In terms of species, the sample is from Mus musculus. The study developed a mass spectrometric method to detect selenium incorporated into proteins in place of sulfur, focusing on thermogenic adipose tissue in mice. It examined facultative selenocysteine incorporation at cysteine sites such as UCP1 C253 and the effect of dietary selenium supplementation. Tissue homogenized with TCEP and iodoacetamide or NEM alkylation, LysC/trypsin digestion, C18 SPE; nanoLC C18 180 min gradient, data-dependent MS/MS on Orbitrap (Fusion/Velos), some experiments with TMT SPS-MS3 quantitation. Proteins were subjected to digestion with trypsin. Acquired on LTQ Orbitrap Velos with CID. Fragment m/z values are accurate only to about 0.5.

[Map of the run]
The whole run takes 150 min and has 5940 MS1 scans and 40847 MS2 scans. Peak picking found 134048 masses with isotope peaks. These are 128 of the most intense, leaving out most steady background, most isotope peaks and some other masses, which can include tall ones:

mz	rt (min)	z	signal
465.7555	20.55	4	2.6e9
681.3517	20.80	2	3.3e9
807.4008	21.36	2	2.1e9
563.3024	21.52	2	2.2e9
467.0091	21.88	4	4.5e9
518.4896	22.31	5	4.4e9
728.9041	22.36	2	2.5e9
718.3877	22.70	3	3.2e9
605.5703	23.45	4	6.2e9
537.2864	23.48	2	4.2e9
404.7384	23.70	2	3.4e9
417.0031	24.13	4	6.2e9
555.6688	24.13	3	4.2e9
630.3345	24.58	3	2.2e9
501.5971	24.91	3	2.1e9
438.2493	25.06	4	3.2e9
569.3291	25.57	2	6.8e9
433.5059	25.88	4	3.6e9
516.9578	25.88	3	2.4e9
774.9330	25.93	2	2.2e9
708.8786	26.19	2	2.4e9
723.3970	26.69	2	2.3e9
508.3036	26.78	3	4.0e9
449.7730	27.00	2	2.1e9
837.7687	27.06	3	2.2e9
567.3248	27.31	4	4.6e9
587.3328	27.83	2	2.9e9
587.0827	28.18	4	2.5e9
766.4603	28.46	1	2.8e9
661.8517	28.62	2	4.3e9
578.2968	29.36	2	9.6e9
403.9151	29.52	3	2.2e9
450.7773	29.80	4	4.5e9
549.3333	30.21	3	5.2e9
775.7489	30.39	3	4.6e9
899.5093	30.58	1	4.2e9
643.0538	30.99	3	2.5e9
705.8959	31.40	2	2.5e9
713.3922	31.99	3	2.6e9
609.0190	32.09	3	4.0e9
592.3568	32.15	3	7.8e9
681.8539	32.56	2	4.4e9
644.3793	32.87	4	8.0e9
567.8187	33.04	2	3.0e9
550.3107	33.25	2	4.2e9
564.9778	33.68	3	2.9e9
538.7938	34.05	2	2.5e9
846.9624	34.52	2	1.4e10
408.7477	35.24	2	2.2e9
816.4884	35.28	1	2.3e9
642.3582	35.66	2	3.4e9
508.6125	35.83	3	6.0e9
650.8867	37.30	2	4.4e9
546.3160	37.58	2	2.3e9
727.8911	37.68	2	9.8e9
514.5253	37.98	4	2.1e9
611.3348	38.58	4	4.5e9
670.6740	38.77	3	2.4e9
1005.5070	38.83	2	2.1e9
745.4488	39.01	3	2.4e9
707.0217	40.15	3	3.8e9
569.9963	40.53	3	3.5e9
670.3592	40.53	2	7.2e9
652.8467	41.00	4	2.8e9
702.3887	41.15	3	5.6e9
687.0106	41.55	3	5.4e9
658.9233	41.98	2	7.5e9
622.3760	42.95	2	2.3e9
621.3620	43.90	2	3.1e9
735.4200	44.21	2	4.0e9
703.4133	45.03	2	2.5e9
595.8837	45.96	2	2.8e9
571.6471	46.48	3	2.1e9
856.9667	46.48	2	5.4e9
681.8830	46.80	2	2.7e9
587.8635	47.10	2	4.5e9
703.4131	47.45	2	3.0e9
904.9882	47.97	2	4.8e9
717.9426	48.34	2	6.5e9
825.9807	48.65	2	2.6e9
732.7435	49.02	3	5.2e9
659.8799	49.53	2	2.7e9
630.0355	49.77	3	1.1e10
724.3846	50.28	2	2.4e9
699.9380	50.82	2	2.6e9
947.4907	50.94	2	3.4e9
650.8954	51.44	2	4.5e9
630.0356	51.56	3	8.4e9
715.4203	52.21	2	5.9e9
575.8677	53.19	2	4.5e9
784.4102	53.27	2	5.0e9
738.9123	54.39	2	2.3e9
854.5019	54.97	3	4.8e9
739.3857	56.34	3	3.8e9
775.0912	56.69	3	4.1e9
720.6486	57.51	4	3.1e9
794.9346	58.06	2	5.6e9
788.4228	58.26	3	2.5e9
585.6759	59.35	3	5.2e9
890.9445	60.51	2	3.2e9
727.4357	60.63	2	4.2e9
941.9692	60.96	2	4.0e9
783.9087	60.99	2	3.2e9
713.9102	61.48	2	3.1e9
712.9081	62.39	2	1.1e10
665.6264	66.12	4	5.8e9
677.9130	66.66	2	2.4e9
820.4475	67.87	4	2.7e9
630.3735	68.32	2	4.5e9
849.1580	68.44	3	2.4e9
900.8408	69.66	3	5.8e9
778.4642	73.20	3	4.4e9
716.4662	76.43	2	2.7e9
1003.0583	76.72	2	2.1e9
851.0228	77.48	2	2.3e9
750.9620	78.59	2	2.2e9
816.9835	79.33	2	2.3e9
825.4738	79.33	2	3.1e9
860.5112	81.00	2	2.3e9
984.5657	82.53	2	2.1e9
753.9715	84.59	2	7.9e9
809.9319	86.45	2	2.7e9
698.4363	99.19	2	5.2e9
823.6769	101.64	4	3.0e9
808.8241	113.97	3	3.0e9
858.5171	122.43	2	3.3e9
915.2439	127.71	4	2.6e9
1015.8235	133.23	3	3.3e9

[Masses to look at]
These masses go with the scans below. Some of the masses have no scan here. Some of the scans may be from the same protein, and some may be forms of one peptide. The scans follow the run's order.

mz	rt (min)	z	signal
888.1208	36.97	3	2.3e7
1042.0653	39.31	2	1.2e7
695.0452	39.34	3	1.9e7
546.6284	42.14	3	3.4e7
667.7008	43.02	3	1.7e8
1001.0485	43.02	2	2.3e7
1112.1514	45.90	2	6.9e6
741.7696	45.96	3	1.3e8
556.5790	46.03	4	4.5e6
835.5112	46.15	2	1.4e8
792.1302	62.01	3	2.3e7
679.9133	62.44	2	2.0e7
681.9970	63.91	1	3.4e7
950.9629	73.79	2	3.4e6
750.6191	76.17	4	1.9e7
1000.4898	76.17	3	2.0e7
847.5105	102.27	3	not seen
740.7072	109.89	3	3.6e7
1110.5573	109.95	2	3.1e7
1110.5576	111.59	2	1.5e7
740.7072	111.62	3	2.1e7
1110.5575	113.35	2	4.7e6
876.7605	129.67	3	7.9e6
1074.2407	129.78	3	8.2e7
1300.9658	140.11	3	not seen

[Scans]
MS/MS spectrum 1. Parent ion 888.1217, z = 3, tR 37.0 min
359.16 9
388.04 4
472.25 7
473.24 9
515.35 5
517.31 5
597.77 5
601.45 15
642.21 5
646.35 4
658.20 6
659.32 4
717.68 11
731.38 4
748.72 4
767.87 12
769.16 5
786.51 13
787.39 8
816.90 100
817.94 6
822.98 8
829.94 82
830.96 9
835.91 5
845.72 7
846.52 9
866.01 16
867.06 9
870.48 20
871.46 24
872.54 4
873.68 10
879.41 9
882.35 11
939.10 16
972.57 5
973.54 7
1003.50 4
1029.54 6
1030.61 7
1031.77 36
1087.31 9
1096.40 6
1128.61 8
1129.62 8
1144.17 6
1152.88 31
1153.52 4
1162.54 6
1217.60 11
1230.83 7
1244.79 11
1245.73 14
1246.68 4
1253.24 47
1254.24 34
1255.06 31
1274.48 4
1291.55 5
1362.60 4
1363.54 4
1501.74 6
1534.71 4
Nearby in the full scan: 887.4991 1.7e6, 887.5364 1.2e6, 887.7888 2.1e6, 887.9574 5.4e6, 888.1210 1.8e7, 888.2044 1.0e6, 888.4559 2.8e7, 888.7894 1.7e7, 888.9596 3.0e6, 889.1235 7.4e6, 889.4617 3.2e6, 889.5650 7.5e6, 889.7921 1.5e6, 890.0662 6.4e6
Candidates, best first:
* [+229.1629]-EIEGQWGVTAAEEEEENK[+229.1629]R (confidence 99%)
Protein: Gamma-tubulin complex component 3 (Tubgcp3, P58854)
Assignments: 517.31 is y6(2+), 1162.54 is y7 +E, 1291.55 is y8 +E, 1362.60 is y9 +A, 717.68 is y10(2+) +A, 1534.71 is y11 +T, 767.87 is y11(2+), 939.10 is y14(2+) +WGV, 1031.77 is y16(2+) +GQ, 1096.40 is y17(2+) +E, 1152.88 is y18(2+) +I, 359.16 is b1 +[+229.1629]-E, 472.25 is b2 +I, 601.45 is b3 +E, 786.51 is b5 +GQ, 972.57 is b6 +W, 1029.54 is b7 +G, 1128.61 is b8 +V, 1244.79 is b18(2+), 1087.31 is y17-H2O(2+), 882.35 is p-H2O(3+), 787.39 is b5 iso1, 1363.54 is y9 iso1

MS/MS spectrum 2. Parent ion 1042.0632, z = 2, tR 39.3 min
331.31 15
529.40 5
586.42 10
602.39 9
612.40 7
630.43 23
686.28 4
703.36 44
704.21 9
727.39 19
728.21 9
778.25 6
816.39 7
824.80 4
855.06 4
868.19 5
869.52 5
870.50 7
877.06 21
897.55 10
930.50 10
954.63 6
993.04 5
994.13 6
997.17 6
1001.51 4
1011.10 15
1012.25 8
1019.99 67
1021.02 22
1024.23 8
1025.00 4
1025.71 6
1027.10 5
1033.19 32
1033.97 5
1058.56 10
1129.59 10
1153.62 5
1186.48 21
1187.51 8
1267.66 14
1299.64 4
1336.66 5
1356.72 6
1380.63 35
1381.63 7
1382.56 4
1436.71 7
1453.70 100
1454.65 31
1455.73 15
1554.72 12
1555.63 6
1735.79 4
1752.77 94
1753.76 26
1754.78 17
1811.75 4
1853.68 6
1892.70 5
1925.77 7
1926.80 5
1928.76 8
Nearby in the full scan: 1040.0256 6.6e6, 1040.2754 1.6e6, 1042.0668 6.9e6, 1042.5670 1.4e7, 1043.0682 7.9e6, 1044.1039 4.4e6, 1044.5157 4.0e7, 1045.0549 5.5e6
Candidates, best first:
* [+229.1629]-TPTTPGLGAQNLPNGYPR (confidence 99%)
Protein: Fibroblast growth factor receptor substrate 2 (Frs2, Q8C180)
Assignments: 703.36 is y6, 816.39 is y7 +L, 930.50 is y8 +N, 1058.56 is y9 +Q, 1129.59 is y10 +A, 1186.48 is y11 +G, 1299.64 is y12 +L, 1356.72 is y13 +G, 1453.70 is y14 +P, 1554.72 is y15 +T, 1752.77 is y17 +PT, 877.06 is y17(2+), 331.31 is b1 +[+229.1629]-T, 529.40 is b3 +PT, 630.43 is b4 +T, 727.39 is b5 +P, 897.55 is b7 +GL, 954.63 is b8 +G, 1025.71 is b9 +A, 1153.62 is b10 +Q, 1267.66 is b11 +N, 1380.63 is b12 +L, 686.28 is y6-NH3, 1436.71 is y14-NH3, 1735.79 is y17-NH3, 612.40 is b4-H2O, 602.39 is a4, 869.52 is a7, 1033.19 is p-H2O(2+), 704.21 is y6 iso1, 728.21 is b5 iso1, 1187.51 is y11 iso1, 1381.63 is b12 iso1, 1454.65 is y14 iso1, 1555.63 is y15 iso1, 1753.76 is y17 iso1

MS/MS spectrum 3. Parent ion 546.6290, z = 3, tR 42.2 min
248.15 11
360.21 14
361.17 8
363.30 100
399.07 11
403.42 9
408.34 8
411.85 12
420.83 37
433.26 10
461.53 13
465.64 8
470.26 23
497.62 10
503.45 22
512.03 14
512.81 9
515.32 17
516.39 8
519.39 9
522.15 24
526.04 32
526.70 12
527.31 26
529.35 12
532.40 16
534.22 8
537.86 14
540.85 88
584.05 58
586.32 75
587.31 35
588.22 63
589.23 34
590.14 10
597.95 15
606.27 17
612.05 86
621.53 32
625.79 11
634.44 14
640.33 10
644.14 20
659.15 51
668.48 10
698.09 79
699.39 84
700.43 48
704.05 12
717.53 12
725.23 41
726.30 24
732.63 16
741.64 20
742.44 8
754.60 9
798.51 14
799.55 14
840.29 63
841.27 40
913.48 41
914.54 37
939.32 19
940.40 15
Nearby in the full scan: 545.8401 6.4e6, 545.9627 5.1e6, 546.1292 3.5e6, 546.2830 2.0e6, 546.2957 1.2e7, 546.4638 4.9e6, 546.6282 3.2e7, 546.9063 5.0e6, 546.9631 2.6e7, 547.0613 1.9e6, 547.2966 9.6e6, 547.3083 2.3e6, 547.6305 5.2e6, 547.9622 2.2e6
Candidates, best first:
* [+229.1629]-TLAALVDHC[+125.0477]QGR (confidence 99%)
Protein: Gamma-tubulin complex component 3 (Tubgcp3, P58854)
Assignments: 360.21 is y3 +QGR, 588.22 is y4 +C[+125.0477], 725.23 is y5 +H, 363.30 is y5(2+), 840.29 is y6 +D, 420.83 is y6(2+), 939.32 is y7 +V, 470.26 is y7(2+), 526.70 is y8(2+) +L, 597.95 is y10(2+) +AA, 515.32 is b3 +[+229.1629]-TLA, 586.32 is b4 +A, 699.39 is b5 +L, 798.51 is b6 +V, 913.48 is b7 +D, 526.04 is b8(2+) +H, 640.33 is b9(2+) +C[+125.0477], 704.05 is b10(2+) +Q, 732.63 is b11(2+) +G, 540.85 is p-H2O(3+), 587.31 is b4 iso1, 700.43 is b5 iso1, 726.30 is y5 iso1, 841.27 is y6 iso1

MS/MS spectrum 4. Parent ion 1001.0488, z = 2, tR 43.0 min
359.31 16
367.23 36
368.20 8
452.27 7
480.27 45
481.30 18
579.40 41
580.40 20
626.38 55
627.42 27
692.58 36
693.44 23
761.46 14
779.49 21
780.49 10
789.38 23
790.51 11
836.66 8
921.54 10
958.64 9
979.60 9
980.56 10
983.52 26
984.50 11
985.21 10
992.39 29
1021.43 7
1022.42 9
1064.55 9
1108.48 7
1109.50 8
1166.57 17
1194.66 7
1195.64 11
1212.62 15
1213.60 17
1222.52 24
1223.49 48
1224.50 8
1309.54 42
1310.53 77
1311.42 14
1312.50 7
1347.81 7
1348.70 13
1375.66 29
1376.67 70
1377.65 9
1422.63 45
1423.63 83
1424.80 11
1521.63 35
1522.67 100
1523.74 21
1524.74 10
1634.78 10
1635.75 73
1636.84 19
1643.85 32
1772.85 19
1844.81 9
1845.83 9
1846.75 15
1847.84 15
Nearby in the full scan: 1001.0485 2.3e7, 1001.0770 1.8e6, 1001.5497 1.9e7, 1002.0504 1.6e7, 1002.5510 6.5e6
Candidates, best first:
* [+229.1629]-HIVLSGGSTMYPGLPSR (confidence 99%)
Protein: Actin-related protein 2 (Actr2, P61161)
Assignments: 359.31 is y3 +PSR, 626.38 is y6 +PGL, 789.38 is y7 +Y, 1021.43 is y9 +TM, 1108.48 is y10 +S, 1222.52 is y12 +GG, 1309.54 is y13 +S, 1422.63 is y14 +L, 1521.63 is y15 +V, 1634.78 is y16 +I, 367.23 is b1 +[+229.1629]-H, 480.27 is b2 +I, 579.40 is b3 +V, 692.58 is b4 +L, 779.49 is b5 +S, 836.66 is b6 +G, 980.56 is b8 +GS, 1212.62 is b10 +TM, 1375.66 is b11 +Y, 761.46 is b5-H2O, 1194.66 is b10-H2O, 452.27 is a2, 1347.81 is a11, 368.20 is b1 iso1, 481.30 is b2 iso1, 580.40 is b3 iso1, 627.42 is y6 iso1, 780.49 is b5 iso1, 790.51 is y7 iso1

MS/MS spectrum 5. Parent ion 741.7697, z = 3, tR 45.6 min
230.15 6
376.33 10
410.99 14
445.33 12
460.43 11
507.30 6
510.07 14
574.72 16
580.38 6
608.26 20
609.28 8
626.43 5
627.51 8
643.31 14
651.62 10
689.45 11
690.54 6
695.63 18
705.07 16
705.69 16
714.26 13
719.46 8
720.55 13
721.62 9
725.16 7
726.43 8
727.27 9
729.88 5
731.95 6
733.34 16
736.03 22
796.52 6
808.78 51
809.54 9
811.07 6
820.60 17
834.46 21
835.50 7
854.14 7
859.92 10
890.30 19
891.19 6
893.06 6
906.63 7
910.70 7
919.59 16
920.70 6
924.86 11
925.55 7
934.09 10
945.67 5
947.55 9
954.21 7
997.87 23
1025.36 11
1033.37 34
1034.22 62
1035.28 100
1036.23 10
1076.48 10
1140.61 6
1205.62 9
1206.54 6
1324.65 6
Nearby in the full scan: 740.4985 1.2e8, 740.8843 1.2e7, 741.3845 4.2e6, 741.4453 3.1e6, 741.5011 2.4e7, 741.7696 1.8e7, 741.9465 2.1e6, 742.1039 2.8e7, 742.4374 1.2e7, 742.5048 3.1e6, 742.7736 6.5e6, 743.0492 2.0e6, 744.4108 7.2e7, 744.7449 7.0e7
Candidates, best first:
* [+229.1629]-SQYPEIEEVVSK[+229.1629]K[+229.1629] (confidence 99%)
Protein: NADH dehydrogenase [ubiquinone] 1 alpha subcomplex assembly factor 4 (Ndufaf4, Q9D1H6)
Assignments: 376.33 is y1 +K[+229.1629], 733.34 is y2 +K[+229.1629], 820.60 is y3 +S, 410.99 is y3(2+), 919.59 is y4 +V, 460.43 is y4(2+), 510.07 is y5(2+) +V, 574.72 is y6(2+) +E, 695.63 is y8(2+) +IE, 507.30 is y9(3+) +E, 808.78 is y10(2+) +P, 890.30 is y11(2+) +Y, 954.21 is y12(2+) +Q, 445.33 is b2 +[+229.1629]-SQ, 608.26 is b3 +Y, 834.46 is b5 +PE, 947.55 is b6 +I, 1076.48 is b7 +E, 1205.62 is b8 +E, 924.86 is b12(2+), 580.38 is a3, 736.03 is p-H2O(3+), 609.28 is b3 iso1, 835.50 is b5 iso1, 920.70 is y4 iso1, 1206.54 is b8 iso1

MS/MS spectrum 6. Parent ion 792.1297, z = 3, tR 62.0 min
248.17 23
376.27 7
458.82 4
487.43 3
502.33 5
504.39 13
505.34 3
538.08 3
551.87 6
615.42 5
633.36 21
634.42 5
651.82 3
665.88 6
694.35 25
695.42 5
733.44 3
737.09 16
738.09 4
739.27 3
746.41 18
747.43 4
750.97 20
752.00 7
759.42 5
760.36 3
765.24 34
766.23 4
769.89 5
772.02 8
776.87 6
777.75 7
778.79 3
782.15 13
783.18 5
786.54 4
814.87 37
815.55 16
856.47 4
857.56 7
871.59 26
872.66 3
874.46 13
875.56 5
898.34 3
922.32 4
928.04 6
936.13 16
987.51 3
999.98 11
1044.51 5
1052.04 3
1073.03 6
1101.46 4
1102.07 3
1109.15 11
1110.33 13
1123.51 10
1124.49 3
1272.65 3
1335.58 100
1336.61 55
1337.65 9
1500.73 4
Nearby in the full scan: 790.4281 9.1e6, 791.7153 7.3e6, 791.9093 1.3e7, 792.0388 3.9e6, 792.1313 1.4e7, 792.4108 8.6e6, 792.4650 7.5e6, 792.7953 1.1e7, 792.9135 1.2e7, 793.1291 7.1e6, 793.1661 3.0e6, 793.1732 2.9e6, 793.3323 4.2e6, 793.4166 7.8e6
Candidates, best first:
* [+229.1629]-SK[+229.1629]LESVC[+125.0477]GIQLEQK[+229.1629] (confidence 99%)
Protein: Uncharacterized protein KIAA0232 (Kiaa0232, Q80U59)
Assignments: 376.27 is y1 +K[+229.1629], 504.39 is y2 +Q, 633.36 is y3 +E, 746.41 is y4 +L, 874.46 is y5 +Q, 987.51 is y6 +I, 1044.51 is y7 +G, 1272.65 is y8 +C[+125.0477], 458.82 is b4(2+), 502.33 is b5(2+) +S, 551.87 is b6(2+) +V, 665.88 is b7(2+) +C[+125.0477], 694.35 is b8(2+) +G, 1500.73 is b9 +I, 750.97 is b9(2+), 814.87 is b10(2+) +Q, 871.59 is b11(2+) +L, 936.13 is b12(2+) +E, 999.98 is b13(2+) +Q, 615.42 is y3-H2O, 856.47 is y5-H2O, 857.56 is y5-NH3, 505.34 is y2 iso1, 634.42 is y3 iso1, 747.43 is y4 iso1, 875.56 is y5 iso1

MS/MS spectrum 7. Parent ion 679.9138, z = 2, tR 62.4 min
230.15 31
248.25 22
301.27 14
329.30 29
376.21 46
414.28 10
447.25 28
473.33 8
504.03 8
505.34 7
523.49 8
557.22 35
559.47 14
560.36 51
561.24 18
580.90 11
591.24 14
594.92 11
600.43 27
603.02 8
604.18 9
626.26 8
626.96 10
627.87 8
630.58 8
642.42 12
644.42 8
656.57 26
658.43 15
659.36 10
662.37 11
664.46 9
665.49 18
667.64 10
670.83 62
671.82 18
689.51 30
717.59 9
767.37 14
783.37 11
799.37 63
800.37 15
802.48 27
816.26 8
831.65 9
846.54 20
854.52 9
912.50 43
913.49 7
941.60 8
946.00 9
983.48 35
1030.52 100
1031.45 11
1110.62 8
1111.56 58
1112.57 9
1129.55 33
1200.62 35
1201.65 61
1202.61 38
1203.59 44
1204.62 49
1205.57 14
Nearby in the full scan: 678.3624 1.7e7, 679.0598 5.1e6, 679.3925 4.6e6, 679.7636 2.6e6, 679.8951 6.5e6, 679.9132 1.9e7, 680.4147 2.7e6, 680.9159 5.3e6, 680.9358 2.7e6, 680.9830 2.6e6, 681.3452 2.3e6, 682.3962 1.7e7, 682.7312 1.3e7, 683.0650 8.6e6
Candidates, best first:
* [+229.1629]-VC[+125.0477]LELAK[+229.1629] (confidence 99%)
Protein: Cdc42-interacting protein 4 (Trip10, Q8CJ53)
Assignments: 376.21 is y1 +K[+229.1629], 447.25 is y2 +A, 560.36 is y3 +L, 689.51 is y4 +E, 802.48 is y5 +L, 1030.52 is y6 +C[+125.0477], 329.30 is b1 +[+229.1629]-V, 557.22 is b2 +C[+125.0477], 799.37 is b4 +LE, 912.50 is b5 +L, 983.48 is b6 +A, 301.27 is a1, 642.42 is a3, 670.83 is p-H2O(2+), 561.24 is y3 iso1, 800.37 is b4 iso1, 913.49 is b5 iso1, 1031.45 is y6 iso1

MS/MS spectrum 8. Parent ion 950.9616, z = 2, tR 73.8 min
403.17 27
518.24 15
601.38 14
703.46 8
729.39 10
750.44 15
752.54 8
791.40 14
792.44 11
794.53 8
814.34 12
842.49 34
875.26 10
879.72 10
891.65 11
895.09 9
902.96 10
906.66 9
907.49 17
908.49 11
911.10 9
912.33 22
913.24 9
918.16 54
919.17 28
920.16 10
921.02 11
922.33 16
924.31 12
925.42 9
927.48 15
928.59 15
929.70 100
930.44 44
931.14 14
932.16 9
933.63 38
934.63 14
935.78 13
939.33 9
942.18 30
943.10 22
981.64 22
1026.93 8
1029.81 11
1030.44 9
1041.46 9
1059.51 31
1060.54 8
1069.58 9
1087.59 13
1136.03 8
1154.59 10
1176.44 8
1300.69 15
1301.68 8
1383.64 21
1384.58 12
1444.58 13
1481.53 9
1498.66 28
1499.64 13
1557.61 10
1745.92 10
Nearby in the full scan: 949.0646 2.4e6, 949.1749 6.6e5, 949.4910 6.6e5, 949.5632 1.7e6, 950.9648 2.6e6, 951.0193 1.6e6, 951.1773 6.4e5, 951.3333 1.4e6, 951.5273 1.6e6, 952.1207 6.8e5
Candidates, best first:
* [+229.1629]-NLC[+125.0477]EININDDMPR (confidence 99%)
Protein: WD repeat-containing protein 91 (Wdr91, Q7TMQ7)
Assignments: 403.17 is y3 +MPR, 518.24 is y4 +D, 1087.59 is y9, 1444.58 is y11 +C[+125.0477]E, 1557.61 is y12 +L, 814.34 is b4, 927.48 is b5 +I, 1041.46 is b6 +N, 1154.59 is b7 +I, 1383.64 is b9 +ND, 1498.66 is b10 +D, 942.18 is p-H2O(2+), 1384.58 is b9 iso1, 1499.64 is b10 iso1

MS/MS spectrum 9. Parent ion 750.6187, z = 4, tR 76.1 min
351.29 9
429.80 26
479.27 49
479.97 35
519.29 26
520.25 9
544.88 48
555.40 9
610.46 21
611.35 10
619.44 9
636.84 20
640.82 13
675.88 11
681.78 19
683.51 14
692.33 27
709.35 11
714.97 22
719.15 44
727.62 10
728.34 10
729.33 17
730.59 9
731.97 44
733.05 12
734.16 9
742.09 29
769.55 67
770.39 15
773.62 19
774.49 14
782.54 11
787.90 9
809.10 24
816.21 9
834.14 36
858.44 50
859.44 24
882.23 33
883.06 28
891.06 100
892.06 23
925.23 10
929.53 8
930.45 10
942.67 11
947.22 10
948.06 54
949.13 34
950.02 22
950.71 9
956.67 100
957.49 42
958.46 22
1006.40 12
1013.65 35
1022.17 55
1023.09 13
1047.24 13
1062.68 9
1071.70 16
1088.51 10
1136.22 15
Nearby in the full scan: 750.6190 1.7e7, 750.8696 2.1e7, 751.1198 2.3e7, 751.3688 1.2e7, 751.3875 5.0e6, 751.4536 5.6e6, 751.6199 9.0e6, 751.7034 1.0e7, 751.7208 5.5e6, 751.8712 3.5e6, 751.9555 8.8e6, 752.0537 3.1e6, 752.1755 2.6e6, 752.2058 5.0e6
Candidates, best first:
* [+229.1629]-SAMPIEVMMNETAQQNMENHPVIR (confidence 99%)
Protein: Cleavage stimulation factor subunit 1 (Cstf1, Q99LC2)
Assignments: 555.40 is y9(2+), 619.44 is y10(2+) +Q, 683.51 is y11(2+) +Q, 719.15 is y12(2+) +A, 769.55 is y13(2+) +T, 834.14 is y14(2+) +E, 891.06 is y15(2+) +N, 956.67 is y16(2+) +M, 1022.17 is y17(2+) +M, 1071.70 is y18(2+) +V, 1136.22 is y19(2+) +E, 519.29 is b3 +[+229.1629]-SAM, 729.33 is b5 +PI, 858.44 is b6 +E, 1088.51 is b8 +VM, 782.54 is b12(2+), 882.23 is b14(2+) +AQ, 809.10 is b13-H2O(2+), 520.25 is b3 iso1, 859.44 is b6 iso1

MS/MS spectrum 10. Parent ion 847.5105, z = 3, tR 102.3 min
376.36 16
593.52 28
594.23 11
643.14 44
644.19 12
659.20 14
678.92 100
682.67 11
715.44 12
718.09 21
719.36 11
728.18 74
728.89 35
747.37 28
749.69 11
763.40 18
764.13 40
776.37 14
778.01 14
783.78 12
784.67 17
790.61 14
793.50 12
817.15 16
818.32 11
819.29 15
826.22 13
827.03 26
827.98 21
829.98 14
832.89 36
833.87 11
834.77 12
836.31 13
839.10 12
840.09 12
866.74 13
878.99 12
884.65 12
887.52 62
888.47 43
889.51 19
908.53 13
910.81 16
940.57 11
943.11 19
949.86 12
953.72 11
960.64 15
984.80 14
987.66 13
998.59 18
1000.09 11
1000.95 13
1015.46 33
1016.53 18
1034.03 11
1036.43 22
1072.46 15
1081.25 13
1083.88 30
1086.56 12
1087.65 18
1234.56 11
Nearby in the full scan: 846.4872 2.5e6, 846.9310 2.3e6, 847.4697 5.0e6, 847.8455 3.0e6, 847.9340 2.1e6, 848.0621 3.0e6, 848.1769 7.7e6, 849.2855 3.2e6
Candidates, best first:
* [+229.1629]-LLAGSTTGALAVAVAQPTDVVK[+229.1629] (confidence 90%)
Protein: Dicarboxylate carrier UCP2 (Ucp2, P70406)
Assignments: 376.36 is y1 +K[+229.1629], 790.61 is y5, 887.52 is y6 +P, 1015.46 is y7 +Q, 1086.56 is y8 +A, 834.77 is y15(2+), 643.14 is b12(2+), 728.18 is b14(2+) +AV, 763.40 is b15(2+) +A, 593.52 is b11(2+) or y9(2+), 998.59 is y7-NH3 or y19-H2O(2+), 888.47 is y6 iso1, 1016.53 is y7 iso1

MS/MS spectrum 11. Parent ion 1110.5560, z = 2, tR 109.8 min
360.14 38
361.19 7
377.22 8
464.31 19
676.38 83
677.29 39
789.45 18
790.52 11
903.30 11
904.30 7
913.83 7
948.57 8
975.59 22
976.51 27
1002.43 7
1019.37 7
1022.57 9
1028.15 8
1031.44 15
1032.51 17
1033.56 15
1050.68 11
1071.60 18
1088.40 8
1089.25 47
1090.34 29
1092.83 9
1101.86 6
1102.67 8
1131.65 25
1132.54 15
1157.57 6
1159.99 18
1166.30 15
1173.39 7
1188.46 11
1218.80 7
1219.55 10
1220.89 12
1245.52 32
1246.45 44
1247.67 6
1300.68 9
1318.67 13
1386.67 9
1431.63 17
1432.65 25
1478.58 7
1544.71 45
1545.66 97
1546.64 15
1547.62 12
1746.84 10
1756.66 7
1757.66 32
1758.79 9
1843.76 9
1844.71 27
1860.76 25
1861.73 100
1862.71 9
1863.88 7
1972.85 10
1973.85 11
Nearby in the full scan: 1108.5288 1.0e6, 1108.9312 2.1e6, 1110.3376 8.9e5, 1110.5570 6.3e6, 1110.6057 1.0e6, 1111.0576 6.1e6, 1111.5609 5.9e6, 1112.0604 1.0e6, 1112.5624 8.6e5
Candidates, best first:
* [+229.1629]-FSPDLWGVSVC[+125.0477]TVDGQR (confidence 99%)
Protein: Glutaminase kidney isoform, mitochondrial (Gls, D3Z7P3)
Assignments: 360.14 is y3 +GQR, 903.30 is y7, 1002.43 is y8 +V, 1089.25 is y9 +S, 1188.46 is y10 +V, 1245.52 is y11 +G, 1431.63 is y12 +W, 1544.71 is y13 +L, 1756.66 is y15 +PD, 1843.76 is y16 +S, 377.22 is b1 +[+229.1629]-F, 464.31 is b2 +S, 676.38 is b4 +PD, 789.45 is b5 +L, 975.59 is b6 +W, 1032.51 is b7 +G, 1131.65 is b8 +V, 1218.80 is b9 +S, 1545.66 is b11 +VC[+125.0477], 1860.76 is b14 +TVD, 1071.60 is y9-H2O, 361.19 is y3 iso1, 677.29 is b4 iso1, 790.52 is b5 iso1, 904.30 is y7 iso1, 1090.34 is y9 iso1, 1132.54 is b8 iso1, 1546.64 is b11 iso1

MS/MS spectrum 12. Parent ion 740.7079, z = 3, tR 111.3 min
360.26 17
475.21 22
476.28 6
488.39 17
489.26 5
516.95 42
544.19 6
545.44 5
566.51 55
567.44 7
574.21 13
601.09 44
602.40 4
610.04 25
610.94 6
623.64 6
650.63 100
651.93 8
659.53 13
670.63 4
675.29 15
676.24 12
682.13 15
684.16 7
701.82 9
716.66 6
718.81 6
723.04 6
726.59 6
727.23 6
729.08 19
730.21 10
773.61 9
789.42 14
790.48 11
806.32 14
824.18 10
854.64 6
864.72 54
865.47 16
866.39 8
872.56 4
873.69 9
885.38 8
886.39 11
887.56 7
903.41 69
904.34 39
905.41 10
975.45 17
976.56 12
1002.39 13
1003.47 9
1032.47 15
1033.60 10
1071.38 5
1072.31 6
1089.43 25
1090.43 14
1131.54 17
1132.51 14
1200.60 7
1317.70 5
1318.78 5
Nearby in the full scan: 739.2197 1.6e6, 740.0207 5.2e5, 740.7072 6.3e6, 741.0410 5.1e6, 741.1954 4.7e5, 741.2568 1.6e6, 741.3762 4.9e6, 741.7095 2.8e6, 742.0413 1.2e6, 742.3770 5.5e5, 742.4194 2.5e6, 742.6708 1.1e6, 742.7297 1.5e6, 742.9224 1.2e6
Same neutral mass as scan 11, in a different charge state, but 2 min later. Recurring here: scan 11's b5, b6, b7, b8, y3, y7, y8 and y9.
Candidates, best first:
* [+229.1629]-FSPDLWGVSVC[+125.0477]TVDGQR (confidence 99%)
Protein: Glutaminase kidney isoform, mitochondrial (Gls, D3Z7P3)
Assignments: 360.26 is y3 +GQR, 475.21 is y4 +D, 574.21 is y5 +V, 675.29 is y6 +T, 903.41 is y7 +C[+125.0477], 1002.39 is y8 +V, 1089.43 is y9 +S, 545.44 is y9(2+), 789.42 is b5, 975.45 is b6 +W, 488.39 is b6(2+), 1032.47 is b7 +G, 516.95 is b7(2+), 1131.54 is b8 +V, 566.51 is b8(2+), 610.04 is b9(2+) +S, 1317.70 is b10 +V, 659.53 is b10(2+), 773.61 is b11(2+) +C[+125.0477], 824.18 is b12(2+) +T, 873.69 is b13(2+) +V, 885.38 is y7-H2O, 886.39 is y7-NH3, 1200.60 is b9-H2O, 601.09 is b9-H2O(2+), 650.63 is b10-H2O(2+), 864.72 is b13-H2O(2+), 476.28 is y4 iso1, 887.56 is y7-NH3 iso1, 904.34 is y7 iso1, 976.56 is b6 iso1, 1003.47 is y8 iso1, 1033.60 is b7 iso1, 1090.43 is y9 iso1, 1132.51 is b8 iso1

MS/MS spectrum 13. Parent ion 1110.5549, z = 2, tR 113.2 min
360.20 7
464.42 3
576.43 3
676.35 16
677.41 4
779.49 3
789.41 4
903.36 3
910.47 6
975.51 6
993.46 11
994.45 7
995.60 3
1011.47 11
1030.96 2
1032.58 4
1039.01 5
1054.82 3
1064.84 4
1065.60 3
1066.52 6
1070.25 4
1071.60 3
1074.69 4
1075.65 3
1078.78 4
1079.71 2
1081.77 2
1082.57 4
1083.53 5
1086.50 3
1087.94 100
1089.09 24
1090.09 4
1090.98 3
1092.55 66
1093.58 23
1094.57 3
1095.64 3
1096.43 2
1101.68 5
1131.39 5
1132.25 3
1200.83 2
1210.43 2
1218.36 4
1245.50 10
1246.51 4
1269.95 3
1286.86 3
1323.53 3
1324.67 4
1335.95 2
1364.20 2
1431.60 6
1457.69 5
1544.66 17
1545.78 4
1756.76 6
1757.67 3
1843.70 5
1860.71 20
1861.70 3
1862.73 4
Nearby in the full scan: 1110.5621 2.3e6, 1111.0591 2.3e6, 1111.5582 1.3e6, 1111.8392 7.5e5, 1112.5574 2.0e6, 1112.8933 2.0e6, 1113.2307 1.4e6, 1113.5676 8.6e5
Same precursor as scan 11, but 3 min later. Shared peaks include scan 11's b14, y3, y7, y11, y12, y13, y15 and y16.
Candidates, best first:
* [+229.1629]-FSPDLWGVSVC[+125.0477]TVDGQR (confidence 99%)
Protein: Glutaminase kidney isoform, mitochondrial (Gls, D3Z7P3)
Assignments: 360.20 is y3 +GQR, 903.36 is y7, 1245.50 is y11, 1431.60 is y12 +W, 1544.66 is y13 +L, 1756.76 is y15 +PD, 1843.70 is y16 +S, 676.35 is b4, 789.41 is b5 +L, 975.51 is b6 +W, 1032.58 is b7 +G, 1131.39 is b8 +V, 1218.36 is b9 +S, 1860.71 is b14, 677.41 is b4 iso1, 1132.25 is b8 iso1, 1246.51 is y11 iso1, 1757.67 is y15 iso1, 1861.70 is b14 iso1

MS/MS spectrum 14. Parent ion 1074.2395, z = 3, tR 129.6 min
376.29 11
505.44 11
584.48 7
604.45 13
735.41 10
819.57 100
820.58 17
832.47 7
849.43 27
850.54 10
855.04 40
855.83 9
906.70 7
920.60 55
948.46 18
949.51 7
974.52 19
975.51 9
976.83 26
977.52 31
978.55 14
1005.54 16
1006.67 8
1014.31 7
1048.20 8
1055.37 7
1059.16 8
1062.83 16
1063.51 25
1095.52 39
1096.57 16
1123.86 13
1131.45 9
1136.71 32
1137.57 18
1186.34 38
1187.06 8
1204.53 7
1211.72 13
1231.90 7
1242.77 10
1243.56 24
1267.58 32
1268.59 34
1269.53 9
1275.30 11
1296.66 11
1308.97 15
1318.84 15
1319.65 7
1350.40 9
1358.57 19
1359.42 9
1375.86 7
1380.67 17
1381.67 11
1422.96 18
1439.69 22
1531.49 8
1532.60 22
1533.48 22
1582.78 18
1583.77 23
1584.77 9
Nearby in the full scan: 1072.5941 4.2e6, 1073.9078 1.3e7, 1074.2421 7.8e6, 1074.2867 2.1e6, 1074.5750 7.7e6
Candidates, best first: unassigned

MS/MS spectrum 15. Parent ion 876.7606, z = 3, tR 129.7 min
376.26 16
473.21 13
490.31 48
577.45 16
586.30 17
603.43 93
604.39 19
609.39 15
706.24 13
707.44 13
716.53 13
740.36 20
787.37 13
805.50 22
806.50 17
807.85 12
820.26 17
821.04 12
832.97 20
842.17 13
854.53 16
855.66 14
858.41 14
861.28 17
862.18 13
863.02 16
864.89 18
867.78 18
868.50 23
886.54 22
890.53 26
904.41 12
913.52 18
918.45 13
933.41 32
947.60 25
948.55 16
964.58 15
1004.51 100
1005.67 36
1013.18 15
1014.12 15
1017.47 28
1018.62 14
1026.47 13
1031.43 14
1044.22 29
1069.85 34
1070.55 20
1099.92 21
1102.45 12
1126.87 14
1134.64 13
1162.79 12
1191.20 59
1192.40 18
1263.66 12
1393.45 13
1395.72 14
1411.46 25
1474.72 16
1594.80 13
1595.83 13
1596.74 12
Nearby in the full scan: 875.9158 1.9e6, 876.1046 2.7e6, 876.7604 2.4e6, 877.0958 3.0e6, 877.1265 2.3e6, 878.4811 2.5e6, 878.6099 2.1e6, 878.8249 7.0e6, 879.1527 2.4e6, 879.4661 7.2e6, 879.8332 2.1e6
Candidates, best first:
* NMALFEEEMDSNPMVSSLLNK[+229.1629] (confidence 99%)
Protein: Solute carrier family 12 member 7 (Slc12a7, Q9WVL3)
Assignments: 376.26 is y1 +K[+229.1629], 490.31 is y2 +N, 603.43 is y3 +L, 716.53 is y4 +L, 890.53 is y6 +SS, 609.39 is y9(2+) +PMV, 832.97 is y13(2+), 1026.47 is y16(2+) +EEE, 1099.92 is y17(2+) +F, 577.45 is b5, 964.58 is b8 +EEE, 1411.46 is b12, 820.26 is b14(2+) +PM, 913.52 is b16(2+) +VS, 1069.85 is b19(2+) +SLL, 1126.87 is b20(2+) +N, 473.21 is y2-NH3, 586.30 is y3-NH3, 904.41 is b16-H2O(2+), 1004.51 is b18-H2O(2+), 706.24 is b6 or b12(2+), 604.39 is y3 iso1

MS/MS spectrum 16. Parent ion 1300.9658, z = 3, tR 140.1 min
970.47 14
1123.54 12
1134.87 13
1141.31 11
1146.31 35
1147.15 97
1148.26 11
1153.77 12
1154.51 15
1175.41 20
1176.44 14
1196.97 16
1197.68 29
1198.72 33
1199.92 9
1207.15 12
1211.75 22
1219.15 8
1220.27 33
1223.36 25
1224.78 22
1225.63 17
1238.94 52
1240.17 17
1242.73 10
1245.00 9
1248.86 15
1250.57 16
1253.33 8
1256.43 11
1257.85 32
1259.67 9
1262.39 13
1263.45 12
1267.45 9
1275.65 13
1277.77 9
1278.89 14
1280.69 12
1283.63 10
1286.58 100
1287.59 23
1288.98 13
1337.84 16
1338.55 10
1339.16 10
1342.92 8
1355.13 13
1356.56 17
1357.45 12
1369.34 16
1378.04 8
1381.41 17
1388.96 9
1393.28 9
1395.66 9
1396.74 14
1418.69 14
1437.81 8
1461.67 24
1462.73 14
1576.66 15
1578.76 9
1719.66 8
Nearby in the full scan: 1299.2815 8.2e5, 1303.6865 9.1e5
Candidates, best first: no confident match

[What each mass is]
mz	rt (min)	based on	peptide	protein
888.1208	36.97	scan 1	[+229.1629]-EIEGQWGVTAAEEEEENK[+229.1629]R	Tubgcp3
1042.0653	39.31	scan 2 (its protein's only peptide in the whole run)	[+229.1629]-TPTTPGLGAQNLPNGYPR	Frs2 (rests on one peptide)
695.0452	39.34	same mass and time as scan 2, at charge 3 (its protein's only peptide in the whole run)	[+229.1629]-TPTTPGLGAQNLPNGYPR	Frs2 (rests on one peptide)
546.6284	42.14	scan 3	[+229.1629]-TLAALVDHC[+125.0477]QGR	Tubgcp3
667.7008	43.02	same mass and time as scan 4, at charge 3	[+229.1629]-HIVLSGGSTMYPGLPSR	Actr2
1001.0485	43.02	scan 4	[+229.1629]-HIVLSGGSTMYPGLPSR	Actr2
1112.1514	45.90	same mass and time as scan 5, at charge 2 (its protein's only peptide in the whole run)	[+229.1629]-SQYPEIEEVVSK[+229.1629]K[+229.1629]	Ndufaf4 (rests on one peptide)
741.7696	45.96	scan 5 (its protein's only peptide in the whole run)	[+229.1629]-SQYPEIEEVVSK[+229.1629]K[+229.1629]	Ndufaf4 (rests on one peptide)
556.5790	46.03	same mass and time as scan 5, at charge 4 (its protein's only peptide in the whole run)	[+229.1629]-SQYPEIEEVVSK[+229.1629]K[+229.1629]	Ndufaf4 (rests on one peptide)
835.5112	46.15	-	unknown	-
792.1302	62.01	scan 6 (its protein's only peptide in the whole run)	[+229.1629]-SK[+229.1629]LESVC[+125.0477]GIQLEQK[+229.1629]	Kiaa0232 (rests on one peptide)
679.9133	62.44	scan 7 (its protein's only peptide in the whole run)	[+229.1629]-VC[+125.0477]LELAK[+229.1629]	Trip10 (rests on one peptide)
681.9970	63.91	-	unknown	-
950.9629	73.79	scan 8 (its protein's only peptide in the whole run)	[+229.1629]-NLC[+125.0477]EININDDMPR	Wdr91 (rests on one peptide)
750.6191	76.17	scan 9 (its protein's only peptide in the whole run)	[+229.1629]-SAMPIEVMMNETAQQNMENHPVIR	Cstf1 (rests on one peptide)
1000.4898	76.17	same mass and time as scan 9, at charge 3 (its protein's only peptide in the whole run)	[+229.1629]-SAMPIEVMMNETAQQNMENHPVIR	Cstf1 (rests on one peptide)
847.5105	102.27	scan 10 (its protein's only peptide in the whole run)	[+229.1629]-LLAGSTTGALAVAVAQPTDVVK[+229.1629]	Ucp2 (rests on one peptide)
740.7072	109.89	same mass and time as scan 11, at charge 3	[+229.1629]-FSPDLWGVSVC[+125.0477]TVDGQR	Gls
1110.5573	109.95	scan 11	[+229.1629]-FSPDLWGVSVC[+125.0477]TVDGQR	Gls
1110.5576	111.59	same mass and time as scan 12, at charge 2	[+229.1629]-FSPDLWGVSVC[+125.0477]TVDGQR	Gls
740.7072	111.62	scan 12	[+229.1629]-FSPDLWGVSVC[+125.0477]TVDGQR	Gls
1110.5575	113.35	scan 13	[+229.1629]-FSPDLWGVSVC[+125.0477]TVDGQR	Gls
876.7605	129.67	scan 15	NMALFEEEMDSNPMVSSLLNK[+229.1629]	Slc12a7
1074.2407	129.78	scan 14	unknown	-
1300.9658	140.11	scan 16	unknown	-

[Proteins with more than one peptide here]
- Scans 1 and 3: 2 peptides of Gamma-tubulin complex component 3 (Tubgcp3, P58854). These scans cover residues 378-389 and 812-830 of its 905 residues.